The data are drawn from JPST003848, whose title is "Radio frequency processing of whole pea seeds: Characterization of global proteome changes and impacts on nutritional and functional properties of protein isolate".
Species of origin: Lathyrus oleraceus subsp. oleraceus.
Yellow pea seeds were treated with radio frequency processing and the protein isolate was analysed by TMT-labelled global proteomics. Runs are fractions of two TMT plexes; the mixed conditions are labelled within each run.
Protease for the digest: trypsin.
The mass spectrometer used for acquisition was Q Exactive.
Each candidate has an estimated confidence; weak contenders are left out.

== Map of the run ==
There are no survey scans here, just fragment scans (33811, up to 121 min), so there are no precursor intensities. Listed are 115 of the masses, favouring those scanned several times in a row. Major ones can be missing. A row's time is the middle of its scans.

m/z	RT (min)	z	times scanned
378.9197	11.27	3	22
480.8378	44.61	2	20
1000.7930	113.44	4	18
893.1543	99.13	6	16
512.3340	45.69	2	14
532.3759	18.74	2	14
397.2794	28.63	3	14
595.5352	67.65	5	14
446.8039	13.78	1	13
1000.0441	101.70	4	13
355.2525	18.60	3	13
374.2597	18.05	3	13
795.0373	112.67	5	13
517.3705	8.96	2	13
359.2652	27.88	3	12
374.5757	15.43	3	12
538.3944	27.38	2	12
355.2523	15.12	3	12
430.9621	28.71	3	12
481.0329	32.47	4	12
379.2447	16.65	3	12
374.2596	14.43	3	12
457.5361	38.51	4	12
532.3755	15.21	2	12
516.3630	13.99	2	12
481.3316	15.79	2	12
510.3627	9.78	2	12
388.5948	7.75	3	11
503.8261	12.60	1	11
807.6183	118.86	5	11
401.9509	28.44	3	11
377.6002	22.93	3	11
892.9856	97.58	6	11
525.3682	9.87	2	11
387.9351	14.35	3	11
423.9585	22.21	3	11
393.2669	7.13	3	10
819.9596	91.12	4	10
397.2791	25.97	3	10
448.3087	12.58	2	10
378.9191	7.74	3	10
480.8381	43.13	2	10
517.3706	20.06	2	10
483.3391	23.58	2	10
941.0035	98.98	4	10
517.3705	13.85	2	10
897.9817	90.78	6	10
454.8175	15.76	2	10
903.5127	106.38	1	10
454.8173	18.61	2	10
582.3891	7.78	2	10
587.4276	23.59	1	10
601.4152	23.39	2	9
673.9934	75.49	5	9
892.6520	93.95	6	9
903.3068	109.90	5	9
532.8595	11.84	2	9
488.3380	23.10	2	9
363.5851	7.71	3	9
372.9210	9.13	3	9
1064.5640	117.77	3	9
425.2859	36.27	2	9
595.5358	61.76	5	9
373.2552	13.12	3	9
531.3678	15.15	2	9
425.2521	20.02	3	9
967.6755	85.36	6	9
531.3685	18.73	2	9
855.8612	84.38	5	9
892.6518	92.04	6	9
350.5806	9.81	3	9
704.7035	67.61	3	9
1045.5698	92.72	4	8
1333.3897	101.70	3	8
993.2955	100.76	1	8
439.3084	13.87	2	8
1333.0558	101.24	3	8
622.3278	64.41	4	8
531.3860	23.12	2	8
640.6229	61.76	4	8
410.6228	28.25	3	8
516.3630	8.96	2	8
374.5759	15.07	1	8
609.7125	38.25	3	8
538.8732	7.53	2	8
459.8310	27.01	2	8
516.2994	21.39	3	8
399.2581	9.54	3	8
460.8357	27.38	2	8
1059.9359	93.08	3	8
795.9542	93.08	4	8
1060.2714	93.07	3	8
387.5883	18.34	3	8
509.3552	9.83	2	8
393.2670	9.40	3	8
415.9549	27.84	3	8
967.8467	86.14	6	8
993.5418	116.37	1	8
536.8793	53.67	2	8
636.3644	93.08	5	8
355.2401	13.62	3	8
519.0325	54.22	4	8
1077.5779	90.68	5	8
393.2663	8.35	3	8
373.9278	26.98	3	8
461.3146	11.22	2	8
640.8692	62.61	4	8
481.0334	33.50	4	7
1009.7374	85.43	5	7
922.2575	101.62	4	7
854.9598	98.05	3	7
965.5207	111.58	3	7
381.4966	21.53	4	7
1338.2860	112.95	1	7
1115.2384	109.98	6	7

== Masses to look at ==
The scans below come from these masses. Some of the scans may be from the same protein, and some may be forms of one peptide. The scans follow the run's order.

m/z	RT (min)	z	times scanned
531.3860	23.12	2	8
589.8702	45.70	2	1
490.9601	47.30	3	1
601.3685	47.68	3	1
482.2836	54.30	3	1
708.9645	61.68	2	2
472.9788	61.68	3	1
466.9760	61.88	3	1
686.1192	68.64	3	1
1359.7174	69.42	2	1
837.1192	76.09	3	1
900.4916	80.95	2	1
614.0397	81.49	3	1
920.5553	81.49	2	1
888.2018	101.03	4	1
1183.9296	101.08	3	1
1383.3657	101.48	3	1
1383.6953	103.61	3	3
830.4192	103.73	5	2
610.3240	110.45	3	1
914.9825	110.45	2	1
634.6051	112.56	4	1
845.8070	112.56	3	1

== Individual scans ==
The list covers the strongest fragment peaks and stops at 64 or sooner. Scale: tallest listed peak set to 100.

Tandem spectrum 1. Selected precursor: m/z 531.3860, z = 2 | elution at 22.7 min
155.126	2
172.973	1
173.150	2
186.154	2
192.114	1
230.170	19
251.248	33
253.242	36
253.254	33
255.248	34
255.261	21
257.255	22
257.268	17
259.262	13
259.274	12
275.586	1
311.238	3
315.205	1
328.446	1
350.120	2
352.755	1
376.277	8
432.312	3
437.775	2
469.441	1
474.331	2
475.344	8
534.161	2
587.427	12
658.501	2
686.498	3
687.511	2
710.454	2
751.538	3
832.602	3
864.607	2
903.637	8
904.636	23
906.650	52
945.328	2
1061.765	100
Best match: unknown

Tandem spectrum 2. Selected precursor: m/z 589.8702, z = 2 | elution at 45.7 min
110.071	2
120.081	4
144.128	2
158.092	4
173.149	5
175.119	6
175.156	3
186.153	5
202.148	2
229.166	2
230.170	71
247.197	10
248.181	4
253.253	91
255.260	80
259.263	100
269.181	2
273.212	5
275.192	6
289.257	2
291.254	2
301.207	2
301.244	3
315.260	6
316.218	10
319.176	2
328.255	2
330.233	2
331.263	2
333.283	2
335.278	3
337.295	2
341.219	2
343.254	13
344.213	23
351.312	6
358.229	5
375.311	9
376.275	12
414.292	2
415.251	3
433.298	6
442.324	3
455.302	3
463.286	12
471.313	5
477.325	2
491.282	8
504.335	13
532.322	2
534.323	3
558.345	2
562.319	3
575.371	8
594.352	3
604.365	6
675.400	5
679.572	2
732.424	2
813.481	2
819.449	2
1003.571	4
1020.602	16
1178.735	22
Best match: [+229.1629]-ANFLGAK[+229.1629]
Probability: 60%
Also possible: [+229.1629]-AGLGFQK[+229.1629], probability 5%
Different peptides fit this precursor.
From: Uncharacterized protein (KIW84_052328, A0A9D4WPT3), if the peptide is right
Fragment annotation for the leading candidate: 230.170: whole tag; 1178.735: parent; 504.335: y3; 376.275: y1; 273.212: a1; 675.400: b4; 120.081: immonium F; 415.251: b2; 562.319: b3; 534.323: a3; 301.207: b1; 732.424: b5

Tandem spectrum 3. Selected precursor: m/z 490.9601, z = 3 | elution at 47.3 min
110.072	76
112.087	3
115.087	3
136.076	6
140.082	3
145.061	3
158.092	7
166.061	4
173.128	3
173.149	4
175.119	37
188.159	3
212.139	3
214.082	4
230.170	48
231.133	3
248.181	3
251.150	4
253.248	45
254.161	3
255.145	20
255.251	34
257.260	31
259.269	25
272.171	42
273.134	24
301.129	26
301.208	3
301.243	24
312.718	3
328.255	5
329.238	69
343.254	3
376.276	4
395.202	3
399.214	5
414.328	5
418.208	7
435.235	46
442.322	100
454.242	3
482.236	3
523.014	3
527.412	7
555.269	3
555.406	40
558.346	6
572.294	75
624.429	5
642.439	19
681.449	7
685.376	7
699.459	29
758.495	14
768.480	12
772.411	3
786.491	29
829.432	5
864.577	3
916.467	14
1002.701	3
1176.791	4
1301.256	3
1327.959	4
Best match: [+229.1629]-VLISGSIHYPR
Probability: 99%
From: Beta-galactosidase (KIW84_076119, A0A9D4VVH3)
Fragment annotation: 442.322: b2; 110.072: immonium H; 572.294: y4; 329.238: b1; 230.170: whole tag; 435.235: y3; 272.171: y2; 555.406: b3; 175.119: y1; 786.491: b6; 699.459: b5; 301.129: internal-HY; 273.134: internal-HY-CO; 301.243: a1; 255.145: y2-NH3; 642.439: b4; 758.495: a6; 916.467: y8; 768.480: b6-H2O; 681.449: b5-H2O; 685.376: y5; 158.092: y1-NH3; 418.208: y3-NH3; 527.412: a3; 136.076: immonium Y; 414.328: a2; 624.429: b4-H2O; 829.432: y7; 251.150: internal-IH; 254.161: y2-H2O; 112.087: immonium R-NH3; 145.061: internal-SG; 772.411: y6; 555.269: y4-NH3; 395.202: internal-GSIH

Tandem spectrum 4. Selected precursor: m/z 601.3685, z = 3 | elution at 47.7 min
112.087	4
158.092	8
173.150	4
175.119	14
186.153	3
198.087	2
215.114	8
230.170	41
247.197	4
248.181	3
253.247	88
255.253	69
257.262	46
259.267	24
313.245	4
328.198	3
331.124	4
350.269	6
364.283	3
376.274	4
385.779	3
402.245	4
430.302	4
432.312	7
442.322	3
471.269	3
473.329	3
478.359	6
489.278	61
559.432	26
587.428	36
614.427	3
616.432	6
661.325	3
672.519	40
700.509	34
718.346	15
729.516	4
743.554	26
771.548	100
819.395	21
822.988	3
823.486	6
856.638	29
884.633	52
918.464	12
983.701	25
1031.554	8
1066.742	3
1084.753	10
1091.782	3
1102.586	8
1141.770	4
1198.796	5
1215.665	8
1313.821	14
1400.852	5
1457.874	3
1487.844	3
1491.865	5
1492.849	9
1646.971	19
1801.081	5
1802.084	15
Best match: [+229.1629]-K[+229.1629]IALVTGGDSGIGR
Probability: 99%
From: NADPH-dependent aldehyde reductase 1 (KIW84_030484, A0A9D4XPH4)
Fragment annotation: 771.548: b3; 489.278: y5; 884.633: b4; 230.170: whole tag; 672.519: a2; 587.428: b1; 700.509: b2; 856.638: a4; 559.432: a1; 743.554: a3; 983.701: b5; 819.395: y9; 718.346: y8; 1802.084: parent; 1313.821: b9; 175.119: y1; 918.464: y10; 1084.753: b6; 1102.586: y12; 158.092: y1-NH3; 1215.665: y13; 1031.554: y11; 215.114: y2-NH3; 1198.796: b8; 1400.852: b10; 331.124: internal-TGGD; 1141.770: b7; 402.245: y4; 112.087: immonium R-NH3; 471.269: y5-H2O; 1066.742: b6-H2O; 328.198: y3-NH3; 661.325: y7; 1457.874: b11

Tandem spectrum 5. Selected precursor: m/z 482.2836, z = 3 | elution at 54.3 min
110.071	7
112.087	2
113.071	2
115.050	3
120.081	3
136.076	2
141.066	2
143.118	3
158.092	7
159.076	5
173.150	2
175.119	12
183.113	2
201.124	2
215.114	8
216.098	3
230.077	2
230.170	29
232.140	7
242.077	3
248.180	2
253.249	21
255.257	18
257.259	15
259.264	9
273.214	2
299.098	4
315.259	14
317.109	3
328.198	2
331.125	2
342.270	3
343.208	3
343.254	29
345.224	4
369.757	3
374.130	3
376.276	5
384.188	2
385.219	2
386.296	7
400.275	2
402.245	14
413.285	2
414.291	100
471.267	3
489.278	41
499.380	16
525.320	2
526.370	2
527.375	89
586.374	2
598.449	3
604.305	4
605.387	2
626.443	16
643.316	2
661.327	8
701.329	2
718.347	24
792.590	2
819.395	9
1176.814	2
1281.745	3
Against scan 4, the neutral mass is about 357.25 Da lighter. Recurring here: that scan's y1, y4, y5, y7, y8 and y9. Moved by the same mass: that scan's b2 to 343.254 (b1 here), b3 to 414.291 (b2 here), b4 to 527.375 (b3 here), b5 to 626.443 (b4 here).
Best match: [+229.1629]-IALVTGGDSGIGR
Probability: 99%
From: NADPH-dependent aldehyde reductase 1 (KIW84_030484, A0A9D4XPH4)
Fragment annotation: 414.291: b2; 527.375: b3; 489.278: y5; 230.170: whole tag; 343.254: b1; 718.347: y8; 626.443: b4; 499.380: a3; 402.245: y4; 315.259: a1; 175.119: y1; 819.395: y9; 215.114: y2-NH3; 661.327: y7; 232.140: y2; 386.296: a2; 158.092: y1-NH3; 159.076: internal-TG; 604.305: y6; 345.224: y3; 471.267: y5-H2O; 598.449: a4; 317.109: internal-GGDS; 115.050: internal-GG; 216.098: internal-TGG; 112.087: immonium R-NH3; 230.077: internal-GGD; 385.219: y4-NH3; 183.113: internal-VT-H2O; 201.124: internal-VT; 331.125: internal-TGGD; 328.198: y3-NH3; 141.066: internal-TG-H2O; 643.316: y7-H2O

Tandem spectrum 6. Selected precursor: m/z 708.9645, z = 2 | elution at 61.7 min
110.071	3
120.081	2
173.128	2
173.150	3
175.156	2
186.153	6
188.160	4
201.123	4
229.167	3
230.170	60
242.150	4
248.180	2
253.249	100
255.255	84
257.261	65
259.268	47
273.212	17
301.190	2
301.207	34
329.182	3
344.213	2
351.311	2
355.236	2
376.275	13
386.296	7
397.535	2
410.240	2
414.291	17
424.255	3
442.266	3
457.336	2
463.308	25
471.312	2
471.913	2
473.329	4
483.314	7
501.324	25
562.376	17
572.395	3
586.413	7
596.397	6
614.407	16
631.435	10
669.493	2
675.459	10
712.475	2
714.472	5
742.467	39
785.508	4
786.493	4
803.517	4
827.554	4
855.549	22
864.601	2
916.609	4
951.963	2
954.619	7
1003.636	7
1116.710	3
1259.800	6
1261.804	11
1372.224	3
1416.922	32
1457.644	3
Best match: [+229.1629]-ALSLQLVSK[+229.1629]
Probability: 99%
From: NADPH-dependent aldehyde reductase 1 (KIW84_030484, A0A9D4XPH4)
Fragment annotation: 230.170: whole tag; 742.467: b5; 301.207: b1; 1416.922: parent; 463.308: y2; 501.324: b3; 855.549: b6; 562.376: y3; 414.291: b2; 273.212: a1; 614.407: b4; 376.275: y1; 675.459: y4; 386.296: a2; 1003.636: y7; 954.619: b7; 586.413: a4; 483.314: b3-H2O; 596.397: b4-H2O; 714.472: a5; 803.517: y5; 916.609: y6; 786.493: y5-NH3; 785.508: y5-H2O; 473.329: a3; 827.554: a6; 329.182: internal-SLQ; 1116.710: y8; 442.266: internal-LSLQ; 355.236: internal-LQL

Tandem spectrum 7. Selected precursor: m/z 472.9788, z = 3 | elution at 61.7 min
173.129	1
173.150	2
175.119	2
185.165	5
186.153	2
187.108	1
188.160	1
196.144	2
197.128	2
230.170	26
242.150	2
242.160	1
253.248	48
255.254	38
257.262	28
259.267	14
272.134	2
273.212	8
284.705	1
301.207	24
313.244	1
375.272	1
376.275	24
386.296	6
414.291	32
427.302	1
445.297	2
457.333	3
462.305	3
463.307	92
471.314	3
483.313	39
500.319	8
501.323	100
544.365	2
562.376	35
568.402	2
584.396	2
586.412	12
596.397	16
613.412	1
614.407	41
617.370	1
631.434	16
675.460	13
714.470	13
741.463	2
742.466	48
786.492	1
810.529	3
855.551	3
The same neutral mass as scan 6, in a different charge state and at about the same time. Recurring here: scan 6's b3, b4, b5, b6, y1, y2, y3 and y4.
Best match: [+229.1629]-ALSLQLVSK[+229.1629]
Probability: 99%
From: NADPH-dependent aldehyde reductase 1 (KIW84_030484, A0A9D4XPH4)
Fragment annotation: 501.323: b3; 463.307: y2; 742.466: b5; 614.407: b4; 483.313: b3-H2O; 562.376: y3; 414.291: b2; 230.170: whole tag; 376.275: y1; 301.207: b1; 596.397: b4-H2O; 675.460: y4; 714.470: a5; 586.412: a4; 273.212: a1; 386.296: a2; 855.551: b6; 242.150: internal-LQ; 544.365: y3-H2O; 445.297: y2-H2O; 786.492: y5-NH3; 187.108: internal-VS

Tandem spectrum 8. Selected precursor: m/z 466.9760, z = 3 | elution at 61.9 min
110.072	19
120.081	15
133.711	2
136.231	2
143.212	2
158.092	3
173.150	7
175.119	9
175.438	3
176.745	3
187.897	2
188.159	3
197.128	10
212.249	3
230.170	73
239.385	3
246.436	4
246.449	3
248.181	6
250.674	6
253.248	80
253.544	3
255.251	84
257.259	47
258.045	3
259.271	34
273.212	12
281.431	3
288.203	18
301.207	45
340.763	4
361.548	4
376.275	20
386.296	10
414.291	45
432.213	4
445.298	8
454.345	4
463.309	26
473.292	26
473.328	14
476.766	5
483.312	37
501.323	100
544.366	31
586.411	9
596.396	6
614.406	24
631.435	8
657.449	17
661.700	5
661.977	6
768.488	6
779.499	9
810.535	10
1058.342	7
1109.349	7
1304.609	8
Best match: [+229.1629]-ALSLQLVS[-18.0106]K[+229.1629]
Probability: 45%
From: NADPH-dependent aldehyde reductase 1 (KIW84_030484, A0A9D4XPH4), if the peptide is right
Fragment annotation: 501.323: b3; 230.170: whole tag; 301.207: b1; 414.291: b2; 483.312: b3-H2O; 544.366: y3; 614.406: b4; 376.275: y1; 657.449: y4; 473.328: a3; 273.212: a1; 386.296: a2; 586.411: a4; 445.298: y2; 768.488: y5-NH3; 596.396: b4-H2O

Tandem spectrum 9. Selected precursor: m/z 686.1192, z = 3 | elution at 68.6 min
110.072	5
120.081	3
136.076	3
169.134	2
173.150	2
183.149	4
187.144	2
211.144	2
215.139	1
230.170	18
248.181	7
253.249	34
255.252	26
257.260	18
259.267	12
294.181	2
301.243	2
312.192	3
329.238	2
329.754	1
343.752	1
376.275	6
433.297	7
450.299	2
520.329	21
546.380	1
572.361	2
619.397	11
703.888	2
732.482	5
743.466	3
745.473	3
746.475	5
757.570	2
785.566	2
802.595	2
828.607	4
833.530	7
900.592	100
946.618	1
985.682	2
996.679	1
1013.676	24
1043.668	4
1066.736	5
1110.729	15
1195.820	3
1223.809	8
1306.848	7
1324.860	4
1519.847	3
Best match: [+229.1629]-VK[+229.1629]VDIPITLVSGK[+229.1629]
Probability: 99%
From: Beta-galactosidase (KIW84_076119, A0A9D4VVH3)
Fragment annotation: 900.592: b4; 1013.676: b5; 520.329: y3; 230.170: whole tag; 1110.729: b6; 619.397: y4; 1223.809: b7; 1306.848: b8-H2O; 433.297: y2; 833.530: y6; 376.275: y1; 732.482: y5; 1324.860: b8; 183.149: internal-IP-CO; 1043.668: y8; 1195.820: a7; 312.192: internal-PIT; 785.566: b3; 985.682: a5; 757.570: a3; 294.181: internal-PIT-H2O; 301.243: a1; 329.238: b1; 187.144: internal-IT-CO; 211.144: internal-IP; 572.361: internal-K[+229.1629]VD; 343.752: b2²⁺; 215.139: internal-IT; 946.618: y7

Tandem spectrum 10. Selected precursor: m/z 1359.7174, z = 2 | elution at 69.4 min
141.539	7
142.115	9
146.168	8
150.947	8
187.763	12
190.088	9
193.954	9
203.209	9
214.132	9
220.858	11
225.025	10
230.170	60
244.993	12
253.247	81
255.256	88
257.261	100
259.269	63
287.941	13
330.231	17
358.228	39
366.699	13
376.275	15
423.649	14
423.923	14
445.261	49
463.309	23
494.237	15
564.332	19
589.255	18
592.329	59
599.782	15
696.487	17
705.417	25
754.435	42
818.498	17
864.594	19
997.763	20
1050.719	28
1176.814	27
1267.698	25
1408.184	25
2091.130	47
Best match: unassigned

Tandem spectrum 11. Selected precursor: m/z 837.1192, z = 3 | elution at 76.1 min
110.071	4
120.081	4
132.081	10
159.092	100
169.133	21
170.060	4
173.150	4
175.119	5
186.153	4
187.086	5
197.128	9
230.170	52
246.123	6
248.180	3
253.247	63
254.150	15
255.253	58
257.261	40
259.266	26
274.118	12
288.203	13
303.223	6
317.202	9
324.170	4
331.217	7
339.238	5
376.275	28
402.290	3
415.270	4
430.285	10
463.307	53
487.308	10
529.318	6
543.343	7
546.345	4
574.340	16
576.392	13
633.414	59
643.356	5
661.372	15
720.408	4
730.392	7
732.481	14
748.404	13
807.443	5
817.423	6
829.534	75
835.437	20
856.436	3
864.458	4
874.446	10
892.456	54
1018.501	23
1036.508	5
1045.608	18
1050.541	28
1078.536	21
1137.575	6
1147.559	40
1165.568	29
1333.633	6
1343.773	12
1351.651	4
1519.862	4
Best match: [+229.1629]-SLGSSSSGWSWISEPVGISK[+229.1629]
Probability: 99%
From: Beta-galactosidase (KIW84_076119, A0A9D4VVH3)
Fragment annotation: 159.092: immonium W; 829.534: y6; 633.414: y4; 892.456: b8; 463.307: y2; 230.170: whole tag; 1147.559: b10-H2O; 1165.568: b10; 1050.541: a9; 376.275: y1; 1078.536: b9; 169.133: internal-PV-CO; 835.437: b7; 1045.608: y8; 574.340: b4; 661.372: b5; 254.150: internal-PVG; 732.481: y5; 576.392: y3; 748.404: b6; 274.118: internal-WS; 874.446: b8-H2O; 487.308: b3; 430.285: b2; 197.128: internal-PV; 317.202: b1; 730.392: b6-H2O; 246.123: internal-WS-CO; 1137.575: a10; 817.423: b7-H2O; 1333.633: b11-H2O; 643.356: b5-H2O; 807.443: a7; 720.408: a6; 1351.651: b11; 546.345: a4; 415.270: y6²⁺; 864.458: a8; 402.290: a2

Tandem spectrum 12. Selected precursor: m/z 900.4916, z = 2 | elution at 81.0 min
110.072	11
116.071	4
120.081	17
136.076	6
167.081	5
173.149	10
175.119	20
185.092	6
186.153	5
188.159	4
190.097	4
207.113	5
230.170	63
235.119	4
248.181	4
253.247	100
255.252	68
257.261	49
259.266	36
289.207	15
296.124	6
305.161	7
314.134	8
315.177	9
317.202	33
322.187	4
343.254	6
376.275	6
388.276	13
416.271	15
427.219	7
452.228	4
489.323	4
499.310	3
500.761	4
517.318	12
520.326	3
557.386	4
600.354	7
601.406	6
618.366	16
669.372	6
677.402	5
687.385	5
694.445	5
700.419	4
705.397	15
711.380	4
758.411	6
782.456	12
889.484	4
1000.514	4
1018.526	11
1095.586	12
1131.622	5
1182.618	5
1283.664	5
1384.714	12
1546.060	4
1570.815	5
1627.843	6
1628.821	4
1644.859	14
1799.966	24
Best match: [+229.1629]-SVTTSPSELLSFFR
Probability: 99%
From: Pyruvate dehydrogenase E1 component subunit alpha, mitochondrial (P52902)
Fragment annotation: 230.170: whole tag; 317.202: b1; 1799.966: parent; 175.119: y1; 120.081: immonium F; 618.366: b4; 416.271: b2; 705.397: b5; 289.207: a1; 388.276: a2; 1095.586: y9; 782.456: y6; 1384.714: y12; 517.318: b3; 1018.526: b8; 314.134: internal-PSE; 305.161: y2-NH3; 600.354: b4-H2O; 427.219: internal-PSEL; 296.124: internal-PSE-H2O; 669.372: y5; 1283.664: y11; 1182.618: y10; 687.385: b5-H2O; 677.402: a5; 889.484: b7; 1000.514: b8-H2O; 452.228: y3-NH3; 489.323: a3; 322.187: y2; 499.310: b3-H2O

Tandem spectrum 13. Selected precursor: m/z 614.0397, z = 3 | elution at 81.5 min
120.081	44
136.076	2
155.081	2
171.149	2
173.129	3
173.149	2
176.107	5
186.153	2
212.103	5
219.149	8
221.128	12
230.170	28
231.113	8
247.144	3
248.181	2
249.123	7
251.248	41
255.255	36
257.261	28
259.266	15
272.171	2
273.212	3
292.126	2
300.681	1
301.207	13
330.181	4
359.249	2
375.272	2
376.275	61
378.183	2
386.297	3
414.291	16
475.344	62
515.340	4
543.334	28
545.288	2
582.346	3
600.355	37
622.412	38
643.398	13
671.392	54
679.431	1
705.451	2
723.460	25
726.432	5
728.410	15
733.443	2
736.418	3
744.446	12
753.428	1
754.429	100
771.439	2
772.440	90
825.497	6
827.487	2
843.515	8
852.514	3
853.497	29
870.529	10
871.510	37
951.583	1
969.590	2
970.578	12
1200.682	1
Best match: [+229.1629]-ALEGATVVFTFVK[+229.1629]
Probability: 99%
From: NADPH-dependent aldehyde reductase 1 (KIW84_030484, A0A9D4XPH4)
Fragment annotation: 754.429: b6-H2O; 772.440: b6; 475.344: y2; 376.275: y1; 671.392: b5; 120.081: immonium F; 622.412: y3; 600.355: b4; 871.510: b7; 853.497: b7-H2O; 543.334: b3; 230.170: whole tag; 723.460: y4; 414.291: b2; 301.207: b1; 643.398: a5; 744.446: a6; 221.128: internal-FT-CO; 970.578: b8; 870.529: y5; 231.113: internal-FT-H2O; 219.149: internal-VF-CO; 843.515: a7; 249.123: internal-FT; 515.340: a3; 273.212: a1; 247.144: internal-VF; 852.514: y5-H2O; 386.297: a2; 582.346: b4-H2O; 705.451: y4-H2O; 969.590: y6; 359.249: y1-NH3; 951.583: y6-H2O; 1200.682: b10-H2O

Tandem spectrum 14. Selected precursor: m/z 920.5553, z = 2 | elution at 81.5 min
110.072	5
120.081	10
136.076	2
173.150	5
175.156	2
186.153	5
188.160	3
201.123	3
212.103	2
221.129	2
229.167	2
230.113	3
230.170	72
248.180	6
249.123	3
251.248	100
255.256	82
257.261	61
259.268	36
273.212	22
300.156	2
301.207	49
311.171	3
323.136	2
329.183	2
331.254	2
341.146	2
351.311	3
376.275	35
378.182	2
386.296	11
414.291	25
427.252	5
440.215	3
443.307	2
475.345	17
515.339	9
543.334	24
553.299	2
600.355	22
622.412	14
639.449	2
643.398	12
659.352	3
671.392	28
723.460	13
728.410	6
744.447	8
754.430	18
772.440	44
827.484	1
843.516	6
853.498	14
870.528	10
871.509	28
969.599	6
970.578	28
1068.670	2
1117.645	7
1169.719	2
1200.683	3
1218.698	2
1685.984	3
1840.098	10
The same neutral mass as scan 13, at another charge and at about the same time. The peaks in common include that scan's b7, b8, y1, y2, y3, y4, y5 and y6.
Best match: [+229.1629]-ALEGATVVFTFVK[+229.1629]
Probability: 99%
From: NADPH-dependent aldehyde reductase 1 (KIW84_030484, A0A9D4XPH4)
Fragment annotation: 230.170: whole tag; 301.207: b1; 772.440: b6; 376.275: y1; 671.392: b5; 871.509: b7; 970.578: b8; 414.291: b2; 543.334: b3; 273.212: a1; 600.355: b4; 754.430: b6-H2O; 475.345: y2; 622.412: y3; 853.498: b7-H2O; 723.460: y4; 643.398: a5; 386.296: a2; 870.528: y5; 120.081: immonium F; 1840.098: parent; 515.339: a3; 744.447: a6; 1117.645: b9; 843.516: a7; 969.599: y6; 1200.683: b10-H2O; 230.113: internal-GAT; 201.123: internal-TV; 249.123: internal-FT; 1218.698: b10; 1068.670: y7; 212.103: internal-GAT-H2O; 300.156: internal-LEG; 1169.719: y8; 329.183: internal-GATV; 221.129: internal-FT-CO

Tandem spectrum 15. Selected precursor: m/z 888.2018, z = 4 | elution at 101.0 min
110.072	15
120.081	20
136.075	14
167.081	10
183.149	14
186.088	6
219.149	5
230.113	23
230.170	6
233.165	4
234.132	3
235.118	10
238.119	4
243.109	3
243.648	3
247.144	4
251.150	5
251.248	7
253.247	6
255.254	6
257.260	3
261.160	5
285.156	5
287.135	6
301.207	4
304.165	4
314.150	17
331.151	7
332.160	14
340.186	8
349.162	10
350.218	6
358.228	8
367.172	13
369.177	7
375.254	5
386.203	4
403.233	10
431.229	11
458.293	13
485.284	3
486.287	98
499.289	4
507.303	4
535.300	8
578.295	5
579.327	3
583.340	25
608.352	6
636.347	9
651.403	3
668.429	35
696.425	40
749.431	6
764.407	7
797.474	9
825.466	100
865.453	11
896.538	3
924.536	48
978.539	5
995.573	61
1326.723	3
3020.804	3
Best match: [+229.1629]-AGQPIEVAPSFVFLASNQC[+45.9877]SSYITGQVLHPN
Probability: 90%
From: NADPH-dependent aldehyde reductase 1 (KIW84_030484, A0A9D4XPH4)
Fragment annotation: 825.466: b6; 486.287: b3; 995.573: b8; 924.536: b7; 696.425: b5; 668.429: a5; 583.340: b4; 230.113: y2; 120.081: immonium F; 314.150: internal-PSF-H2O; 110.072: immonium H; 332.160: internal-PSF; 136.075: immonium Y; 458.293: a3; 367.172: y3; 431.229: internal-PSFV; 865.453: y8; 349.162: y3-H2O; 235.118: internal-HP; 797.474: a6; 340.186: internal-PIE; 358.228: b2; 764.407: y7; 350.218: internal-VLH; 230.170: whole tag; 287.135: internal-TGQ; 186.088: internal-GQ; 251.150: internal-LH; 285.156: internal-GQV; 219.149: internal-FV-CO; 978.539: y9; 578.295: internal-PSFVF; 261.160: internal-FL; 301.207: b1; 386.203: internal-LASN; 247.144: internal-FV; 233.165: internal-FL-CO; 896.538: a7; 243.109: internal-NQ; 1326.723: b11; 579.327: y5

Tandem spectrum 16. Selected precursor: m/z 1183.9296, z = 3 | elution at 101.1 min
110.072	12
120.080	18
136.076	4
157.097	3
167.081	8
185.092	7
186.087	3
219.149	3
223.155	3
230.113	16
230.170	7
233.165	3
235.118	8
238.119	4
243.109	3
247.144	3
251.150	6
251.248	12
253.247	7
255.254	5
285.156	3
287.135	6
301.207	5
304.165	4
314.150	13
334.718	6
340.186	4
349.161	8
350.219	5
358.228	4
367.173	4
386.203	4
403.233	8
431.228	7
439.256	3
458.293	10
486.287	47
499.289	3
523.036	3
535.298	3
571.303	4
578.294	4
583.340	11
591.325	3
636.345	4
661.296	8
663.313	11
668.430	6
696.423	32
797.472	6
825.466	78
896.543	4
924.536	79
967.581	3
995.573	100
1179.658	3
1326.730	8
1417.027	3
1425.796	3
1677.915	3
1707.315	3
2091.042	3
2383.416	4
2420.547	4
The same neutral mass as scan 15, in a different charge state and at about the same time. Shared peaks include scan 15's b4, b5, b6, b7, b8, b11, y2 and y3.
Best match: [+229.1629]-AGQPIEVAPSFVFLASNQC[+45.9877]SSYITGQVLHPN
Probability: 90%
From: NADPH-dependent aldehyde reductase 1 (KIW84_030484, A0A9D4XPH4)
Fragment annotation: 995.573: b8; 924.536: b7; 825.466: b6; 486.287: b3; 696.423: b5; 120.080: immonium F; 230.113: y2; 110.072: immonium H; 583.340: b4; 458.293: a3; 235.118: internal-HP; 167.081: internal-PS-H2O; 349.161: y3-H2O; 1326.730: b11; 185.092: internal-PS; 230.170: whole tag; 431.228: internal-PSFV; 668.430: a5; 251.150: internal-LH; 287.135: internal-TGQ; 797.472: a6; 350.219: internal-VLH; 301.207: b1; 386.203: internal-LASN; 896.543: a7; 358.228: b2; 571.303: y10²⁺; 340.186: internal-PIE; 367.173: y3; 136.076: immonium Y; 578.294: internal-PSFVF; 1425.796: b12; 219.149: internal-FV-CO; 223.155: internal-LH-CO; 247.144: internal-FV; 1179.658: b10; 186.087: internal-GQ; 439.256: internal-PIEV; 243.109: internal-NQ; 285.156: internal-GQV; 157.097: internal-PS-CO; 967.581: a8

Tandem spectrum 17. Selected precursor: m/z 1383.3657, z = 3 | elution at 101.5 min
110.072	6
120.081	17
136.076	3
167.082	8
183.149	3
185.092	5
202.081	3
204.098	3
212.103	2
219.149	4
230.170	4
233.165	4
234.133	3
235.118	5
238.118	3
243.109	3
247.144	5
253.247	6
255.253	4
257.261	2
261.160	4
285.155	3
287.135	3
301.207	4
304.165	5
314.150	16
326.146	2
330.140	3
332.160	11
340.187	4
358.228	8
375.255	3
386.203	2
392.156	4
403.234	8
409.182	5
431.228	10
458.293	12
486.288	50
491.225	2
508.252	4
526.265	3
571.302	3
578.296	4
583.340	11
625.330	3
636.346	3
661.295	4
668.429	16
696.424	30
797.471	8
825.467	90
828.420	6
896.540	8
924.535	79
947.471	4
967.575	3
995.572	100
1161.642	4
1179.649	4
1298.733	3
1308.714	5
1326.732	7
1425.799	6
Relative to scan 15, this peptide measures about 598.30 Da heavier. Recurring here: that scan's b2, b3, b4, b5, b6, b7, b8 and b11. Shifted by that mass: that scan's y2 to 828.420 (y9 here).
Best match: [+229.1629]-AGQPIEVAPSFVFLASNQC[+45.9877]SSYITGQVLHPNGGTVVNA
Probability: 90%
From: NADPH-dependent aldehyde reductase 1 (KIW84_030484, A0A9D4XPH4)
Fragment annotation: 995.572: b8; 825.467: b6; 924.535: b7; 486.288: b3; 696.424: b5; 120.081: immonium F; 668.429: a5; 314.150: internal-PSF-H2O; 458.293: a3; 332.160: internal-PSF; 583.340: b4; 431.228: internal-PSFV; 167.082: internal-PS-H2O; 358.228: b2; 797.471: a6; 896.540: a7; 1326.732: b11; 828.420: y9; 110.072: immonium H; 1425.799: b12; 185.092: internal-PS; 1308.714: b11-H2O; 235.118: internal-HP; 247.144: internal-FV; 261.160: internal-FL; 340.187: internal-PIE; 230.170: whole tag; 1161.642: b10-H2O; 301.207: b1; 578.296: internal-PSFVF; 233.165: internal-FL-CO; 219.149: internal-FV-CO; 1179.649: b10; 947.471: y10-H2O; 287.135: internal-TGQ; 136.076: immonium Y; 285.155: y3-H2O; 967.575: a8; 243.109: internal-NQ; 330.140: internal-SNQ; 202.081: internal-SN; 526.265: internal-PNGGTV; 204.098: y2; 1298.733: a11; 386.203: internal-LASN; 326.146: internal-PNGG; 212.103: internal-PN

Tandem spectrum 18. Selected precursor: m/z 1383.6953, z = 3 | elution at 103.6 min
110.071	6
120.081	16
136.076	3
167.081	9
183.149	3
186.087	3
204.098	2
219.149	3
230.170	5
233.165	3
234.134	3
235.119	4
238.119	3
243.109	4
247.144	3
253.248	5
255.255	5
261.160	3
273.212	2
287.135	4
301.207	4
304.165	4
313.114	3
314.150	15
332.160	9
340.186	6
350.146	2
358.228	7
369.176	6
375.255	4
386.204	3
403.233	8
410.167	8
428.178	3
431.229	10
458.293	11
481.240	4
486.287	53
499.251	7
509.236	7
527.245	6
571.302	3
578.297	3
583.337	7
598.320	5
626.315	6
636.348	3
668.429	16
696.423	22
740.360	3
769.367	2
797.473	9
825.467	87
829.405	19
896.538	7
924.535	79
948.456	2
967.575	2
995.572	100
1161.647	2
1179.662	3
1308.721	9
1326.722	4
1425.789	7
Relative to scan 17, this peptide measures about 0.99 Da heavier. Shared peaks include scan 17's b5, b6, b7, b8, b10, b11, b12 and y2. Shifted by that mass: that scan's y9 to 829.405.
Best match: [+229.1629]-AGQPIEVAPSFVFLASNQC[+45.9877]SSYITGQVLHPN[+0.9840]GGTVVNA
Probability: 80%
From: NADPH-dependent aldehyde reductase 1 (KIW84_030484, A0A9D4XPH4), if the peptide is right
Fragment annotation: 995.572: b8; 825.467: b6; 924.535: b7; 486.287: b3; 696.423: b5; 829.405: y9; 120.081: immonium F; 668.429: a5; 314.150: internal-PSF-H2O; 458.293: a3; 431.229: internal-PSFV; 1308.721: b11-H2O; 332.160: internal-PSF; 797.473: a6; 896.538: a7; 583.337: b4; 1425.789: b12; 358.228: b2; 340.186: internal-PIE; 527.245: internal-PN[+0.9840]GGTV; 110.071: immonium H; 230.170: whole tag; 301.207: b1; 287.135: internal-TGQ; 235.119: internal-HP; 1326.722: b11; 243.109: internal-NQ; 233.165: internal-FL-CO; 247.144: internal-FV; 1179.662: b10; 428.178: internal-PN[+0.9840]GGT; 186.087: y2-H2O; 136.076: immonium Y; 386.204: internal-LASN; 219.149: internal-FV-CO; 261.160: internal-FL; 578.297: internal-PSFVF; 967.575: a8; 1161.647: b10-H2O; 273.212: a1; 948.456: y10-H2O; 350.146: internal-HPN[+0.9840]; 204.098: y2

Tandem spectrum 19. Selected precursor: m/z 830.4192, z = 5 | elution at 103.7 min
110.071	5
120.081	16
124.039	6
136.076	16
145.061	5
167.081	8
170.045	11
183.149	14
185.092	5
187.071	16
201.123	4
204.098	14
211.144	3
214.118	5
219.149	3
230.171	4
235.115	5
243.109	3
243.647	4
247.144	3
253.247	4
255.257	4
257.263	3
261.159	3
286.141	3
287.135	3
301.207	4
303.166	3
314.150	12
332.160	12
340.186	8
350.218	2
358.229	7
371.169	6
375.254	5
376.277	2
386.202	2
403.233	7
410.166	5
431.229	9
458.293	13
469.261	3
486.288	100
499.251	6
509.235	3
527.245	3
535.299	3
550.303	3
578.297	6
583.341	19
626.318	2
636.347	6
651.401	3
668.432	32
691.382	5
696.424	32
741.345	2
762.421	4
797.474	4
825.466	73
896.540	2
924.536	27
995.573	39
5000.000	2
The same neutral mass as scan 17, in a different charge state, but 2 min later. Recurring here: scan 17's b2, b3, b4, b5, b6, b7, b8 and y2.
Best match: [+229.1629]-AGQPIEVAPSFVFLASNQC[+45.9877]SSYITGQVLHPNGGTVVNA
Probability: 90%
From: NADPH-dependent aldehyde reductase 1 (KIW84_030484, A0A9D4XPH4)
Fragment annotation: 486.288: b3; 825.466: b6; 995.573: b8; 696.424: b5; 668.432: a5; 924.536: b7; 583.341: b4; 120.081: immonium F; 136.076: immonium Y; 187.071: y2-NH3; 183.149: internal-PI-CO; 204.098: y2; 458.293: a3; 332.160: internal-PSF; 314.150: internal-PSF-H2O; 431.229: internal-PSFV; 167.081: internal-PS-H2O; 340.186: internal-PIE; 358.229: b2; 578.297: internal-PSFVF; 110.071: immonium H; 214.118: internal-VN; 185.092: internal-PS; 691.382: internal-PSFVFL; 230.171: whole tag; 301.207: b1; 797.474: a6; 201.123: internal-TV; 247.144: internal-FV; 219.149: internal-FV-CO; 287.135: internal-TGQ; 303.166: y3; 286.141: y3-NH3; 243.109: internal-NQ; 469.261: b3-NH3; 261.159: internal-FL; 211.144: internal-PI; 350.218: internal-VLH; 896.540: a7; 386.202: internal-LASN

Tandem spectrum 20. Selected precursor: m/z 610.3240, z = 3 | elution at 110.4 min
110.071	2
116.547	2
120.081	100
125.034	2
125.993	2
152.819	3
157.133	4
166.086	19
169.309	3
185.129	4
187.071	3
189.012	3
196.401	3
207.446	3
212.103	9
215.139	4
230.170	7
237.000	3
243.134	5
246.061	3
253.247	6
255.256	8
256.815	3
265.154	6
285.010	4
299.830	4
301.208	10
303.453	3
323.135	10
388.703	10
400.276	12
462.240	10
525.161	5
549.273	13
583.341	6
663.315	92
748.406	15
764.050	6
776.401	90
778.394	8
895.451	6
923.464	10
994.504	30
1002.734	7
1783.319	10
Best match: [+229.1629]-AVC[+45.9877]NLFALEGATVVF
Probability: 90%
From: NADPH-dependent aldehyde reductase 1 (KIW84_030484, A0A9D4XPH4)
Fragment annotation: 120.081: immonium F; 663.315: b4; 776.401: b5; 994.504: b7; 166.086: y1; 748.406: a5; 549.273: b3; 400.276: b2; 923.464: b6; 301.208: b1; 230.170: whole tag; 265.154: y2; 243.134: internal-LE; 215.139: internal-LE-CO; 185.129: internal-AL; 157.133: internal-AL-CO; 187.071: internal-EG

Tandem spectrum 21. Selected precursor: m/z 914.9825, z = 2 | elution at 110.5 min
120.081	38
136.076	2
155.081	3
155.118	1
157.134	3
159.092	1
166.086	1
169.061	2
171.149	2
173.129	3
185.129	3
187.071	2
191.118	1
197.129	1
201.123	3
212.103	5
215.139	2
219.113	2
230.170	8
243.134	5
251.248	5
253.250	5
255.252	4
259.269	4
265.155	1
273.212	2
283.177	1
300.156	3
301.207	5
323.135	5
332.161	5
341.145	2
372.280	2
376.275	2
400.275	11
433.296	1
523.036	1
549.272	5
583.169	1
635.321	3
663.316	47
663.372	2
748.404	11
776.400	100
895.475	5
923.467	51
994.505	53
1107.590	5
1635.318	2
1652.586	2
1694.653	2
The same neutral mass as scan 20, at another charge and at about the same time. Recurring here: that scan's b2, b3, b4, b5, b6, b7, y1 and y2.
Best match: [+229.1629]-AVC[+45.9877]NLFALEGATVVF
Probability: 90%
From: NADPH-dependent aldehyde reductase 1 (KIW84_030484, A0A9D4XPH4)
Fragment annotation: 776.400: b5; 994.505: b7; 923.467: b6; 663.316: b4; 120.081: immonium F; 748.404: a5; 400.275: b2; 230.170: whole tag; 895.475: a6; 243.134: internal-LE; 549.272: b3; 1107.590: b8; 301.207: b1; 635.321: a4; 300.156: internal-LEG; 173.129: internal-TV-CO; 157.134: internal-AL-CO; 185.129: internal-AL; 201.123: internal-TV; 273.212: a1; 169.061: internal-EG-H2O; 372.280: a2; 219.113: internal-FA; 187.071: internal-EG; 215.139: internal-LE-CO; 166.086: y1; 265.155: y2; 191.118: internal-FA-CO

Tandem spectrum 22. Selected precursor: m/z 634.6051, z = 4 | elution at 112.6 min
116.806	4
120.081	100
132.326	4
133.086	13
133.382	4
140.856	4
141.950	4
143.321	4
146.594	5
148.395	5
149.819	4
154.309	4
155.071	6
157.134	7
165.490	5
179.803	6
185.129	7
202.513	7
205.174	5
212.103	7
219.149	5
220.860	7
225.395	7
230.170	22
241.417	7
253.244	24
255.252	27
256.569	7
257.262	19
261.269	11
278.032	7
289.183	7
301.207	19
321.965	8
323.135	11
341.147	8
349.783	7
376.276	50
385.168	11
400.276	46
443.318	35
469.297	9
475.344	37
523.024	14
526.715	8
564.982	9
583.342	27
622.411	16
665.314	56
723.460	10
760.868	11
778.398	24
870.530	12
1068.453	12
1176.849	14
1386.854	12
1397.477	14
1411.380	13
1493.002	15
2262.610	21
Best match: [+229.1629]-AVC[+45.9877]NLFALEGATVVFTFVK[+229.1629] with an M+2 precursor
Probability: 75%
Also possible: [+229.1629]-AVC[+45.9877]N[+0.9840]LFALEGATVVFTFVK[+229.1629] with an M+1 precursor, probability 15%
A deamidated peptide is hard to tell from a heavier isotope of the unmodified one.
From: NADPH-dependent aldehyde reductase 1 (KIW84_030484, A0A9D4XPH4)
Fragment annotation for the leading candidate: 120.081: immonium F; 376.276: y1; 400.276: b2; 475.344: y2; 230.170: whole tag; 301.207: b1; 622.411: y3; 870.530: y5; 723.460: y4

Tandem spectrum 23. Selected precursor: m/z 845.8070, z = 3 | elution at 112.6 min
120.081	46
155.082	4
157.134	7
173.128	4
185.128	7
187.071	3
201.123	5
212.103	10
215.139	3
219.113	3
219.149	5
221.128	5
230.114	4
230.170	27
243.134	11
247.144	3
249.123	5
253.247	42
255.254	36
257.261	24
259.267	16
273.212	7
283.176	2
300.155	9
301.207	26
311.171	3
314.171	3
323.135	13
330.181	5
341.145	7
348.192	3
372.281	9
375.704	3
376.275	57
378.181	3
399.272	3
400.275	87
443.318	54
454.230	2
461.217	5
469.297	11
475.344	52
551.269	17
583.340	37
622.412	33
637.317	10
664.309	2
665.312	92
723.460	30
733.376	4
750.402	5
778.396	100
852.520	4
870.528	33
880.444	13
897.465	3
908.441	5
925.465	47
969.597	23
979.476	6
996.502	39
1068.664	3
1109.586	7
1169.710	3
Best match: [+229.1629]-AVC[+47.9847]NLFALEGATVVFTFVK[+229.1629]
Probability: 40%
From: NADPH-dependent aldehyde reductase 1 (KIW84_030484, A0A9D4XPH4), if the peptide is right
Fragment annotation: 778.396: b5; 665.312: b4; 400.275: b2; 376.275: y1; 475.344: y2; 925.465: b6; 120.081: immonium F; 996.502: b7; 870.528: y5; 622.412: y3; 723.460: y4; 230.170: whole tag; 301.207: b1; 969.597: y6; 551.269: b3; 243.134: internal-LE; 212.103: internal-GAT-H2O; 637.317: a4; 372.281: a2; 300.155: internal-LEG; 185.128: internal-AL; 273.212: a1; 157.134: internal-AL-CO; 1109.586: b8; 979.476: b7-NH3; 219.149: internal-VF-CO; 201.123: internal-TV; 330.181: internal-VFT-H2O; 750.402: a5; 221.128: internal-FT-CO; 908.441: b6-NH3; 249.123: internal-FT; 173.128: internal-TV-CO; 852.520: y5-H2O; 230.114: internal-GAT; 1068.664: y7; 897.465: a6; 314.171: internal-ALE; 247.144: internal-VF; 187.071: internal-EG; 215.139: internal-LE-CO; 348.192: internal-VFT; 1169.710: y8; 219.113: internal-FA

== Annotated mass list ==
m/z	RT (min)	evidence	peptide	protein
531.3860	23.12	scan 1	unlabelled	-
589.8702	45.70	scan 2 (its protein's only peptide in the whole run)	[+229.1629]-ANFLGAK[+229.1629] (uncertain)	Uncharacterized protein (A0A9D4WPT3), if the peptide is right (rests on one peptide)
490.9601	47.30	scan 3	[+229.1629]-VLISGSIHYPR	Beta-galactosidase (A0A9D4VVH3)
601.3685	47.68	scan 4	[+229.1629]-K[+229.1629]IALVTGGDSGIGR	NADPH-dependent aldehyde reductase 1 (A0A9D4XPH4)
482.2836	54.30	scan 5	[+229.1629]-IALVTGGDSGIGR	NADPH-dependent aldehyde reductase 1 (A0A9D4XPH4)
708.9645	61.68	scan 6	[+229.1629]-ALSLQLVSK[+229.1629]	NADPH-dependent aldehyde reductase 1 (A0A9D4XPH4)
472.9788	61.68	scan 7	[+229.1629]-ALSLQLVSK[+229.1629]	NADPH-dependent aldehyde reductase 1 (A0A9D4XPH4)
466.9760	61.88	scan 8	[+229.1629]-ALSLQLVS[-18.0106]K[+229.1629] (only a guess)	NADPH-dependent aldehyde reductase 1 (A0A9D4XPH4), if the peptide is right
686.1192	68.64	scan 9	[+229.1629]-VK[+229.1629]VDIPITLVSGK[+229.1629]	Beta-galactosidase (A0A9D4VVH3)
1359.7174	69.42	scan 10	unlabelled	-
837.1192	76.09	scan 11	[+229.1629]-SLGSSSSGWSWISEPVGISK[+229.1629]	Beta-galactosidase (A0A9D4VVH3)
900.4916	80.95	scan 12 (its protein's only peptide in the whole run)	[+229.1629]-SVTTSPSELLSFFR	Pyruvate dehydrogenase E1 component subunit alpha, mitochondrial (P52902) (rests on one peptide)
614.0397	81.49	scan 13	[+229.1629]-ALEGATVVFTFVK[+229.1629]	NADPH-dependent aldehyde reductase 1 (A0A9D4XPH4)
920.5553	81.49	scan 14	[+229.1629]-ALEGATVVFTFVK[+229.1629]	NADPH-dependent aldehyde reductase 1 (A0A9D4XPH4)
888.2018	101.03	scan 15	[+229.1629]-AGQPIEVAPSFVFLASNQC[+45.9877]SSYITGQVLHPN	NADPH-dependent aldehyde reductase 1 (A0A9D4XPH4)
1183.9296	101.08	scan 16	[+229.1629]-AGQPIEVAPSFVFLASNQC[+45.9877]SSYITGQVLHPN	NADPH-dependent aldehyde reductase 1 (A0A9D4XPH4)
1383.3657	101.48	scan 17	[+229.1629]-AGQPIEVAPSFVFLASNQC[+45.9877]SSYITGQVLHPNGGTVVNA	NADPH-dependent aldehyde reductase 1 (A0A9D4XPH4)
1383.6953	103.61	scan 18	[+229.1629]-AGQPIEVAPSFVFLASNQC[+45.9877]SSYITGQVLHPN[+0.9840]GGTVVNA (uncertain)	NADPH-dependent aldehyde reductase 1 (A0A9D4XPH4), if the peptide is right
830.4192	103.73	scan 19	[+229.1629]-AGQPIEVAPSFVFLASNQC[+45.9877]SSYITGQVLHPNGGTVVNA	NADPH-dependent aldehyde reductase 1 (A0A9D4XPH4)
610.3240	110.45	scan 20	[+229.1629]-AVC[+45.9877]NLFALEGATVVF	NADPH-dependent aldehyde reductase 1 (A0A9D4XPH4)
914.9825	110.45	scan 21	[+229.1629]-AVC[+45.9877]NLFALEGATVVF	NADPH-dependent aldehyde reductase 1 (A0A9D4XPH4)
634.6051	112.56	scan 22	[+229.1629]-AVC[+45.9877]NLFALEGATVVFTFVK[+229.1629] with an M+2 precursor (uncertain)	NADPH-dependent aldehyde reductase 1 (A0A9D4XPH4)
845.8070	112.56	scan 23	[+229.1629]-AVC[+47.9847]NLFALEGATVVFTFVK[+229.1629] (only a guess)	NADPH-dependent aldehyde reductase 1 (A0A9D4XPH4), if the peptide is right

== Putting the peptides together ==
- Scans 3, 9 and 11: 3 peptides of Beta-galactosidase (KIW84_076119, A0A9D4VVH3). These scans cover residues 63-73, 456-475 and 546-558 of its 861 residues.
- Scans 4, 5, 6, 7, 13, 14, 15, 16, 17, 19, 20, 21 and 22: 8 peptides of NADPH-dependent aldehyde reductase 1 (KIW84_030484, A0A9D4XPH4). These scans cover residues 43-75, 210-218 and 256-293 of its 293 residues. Scans 8, 18 and 23 may belong here too.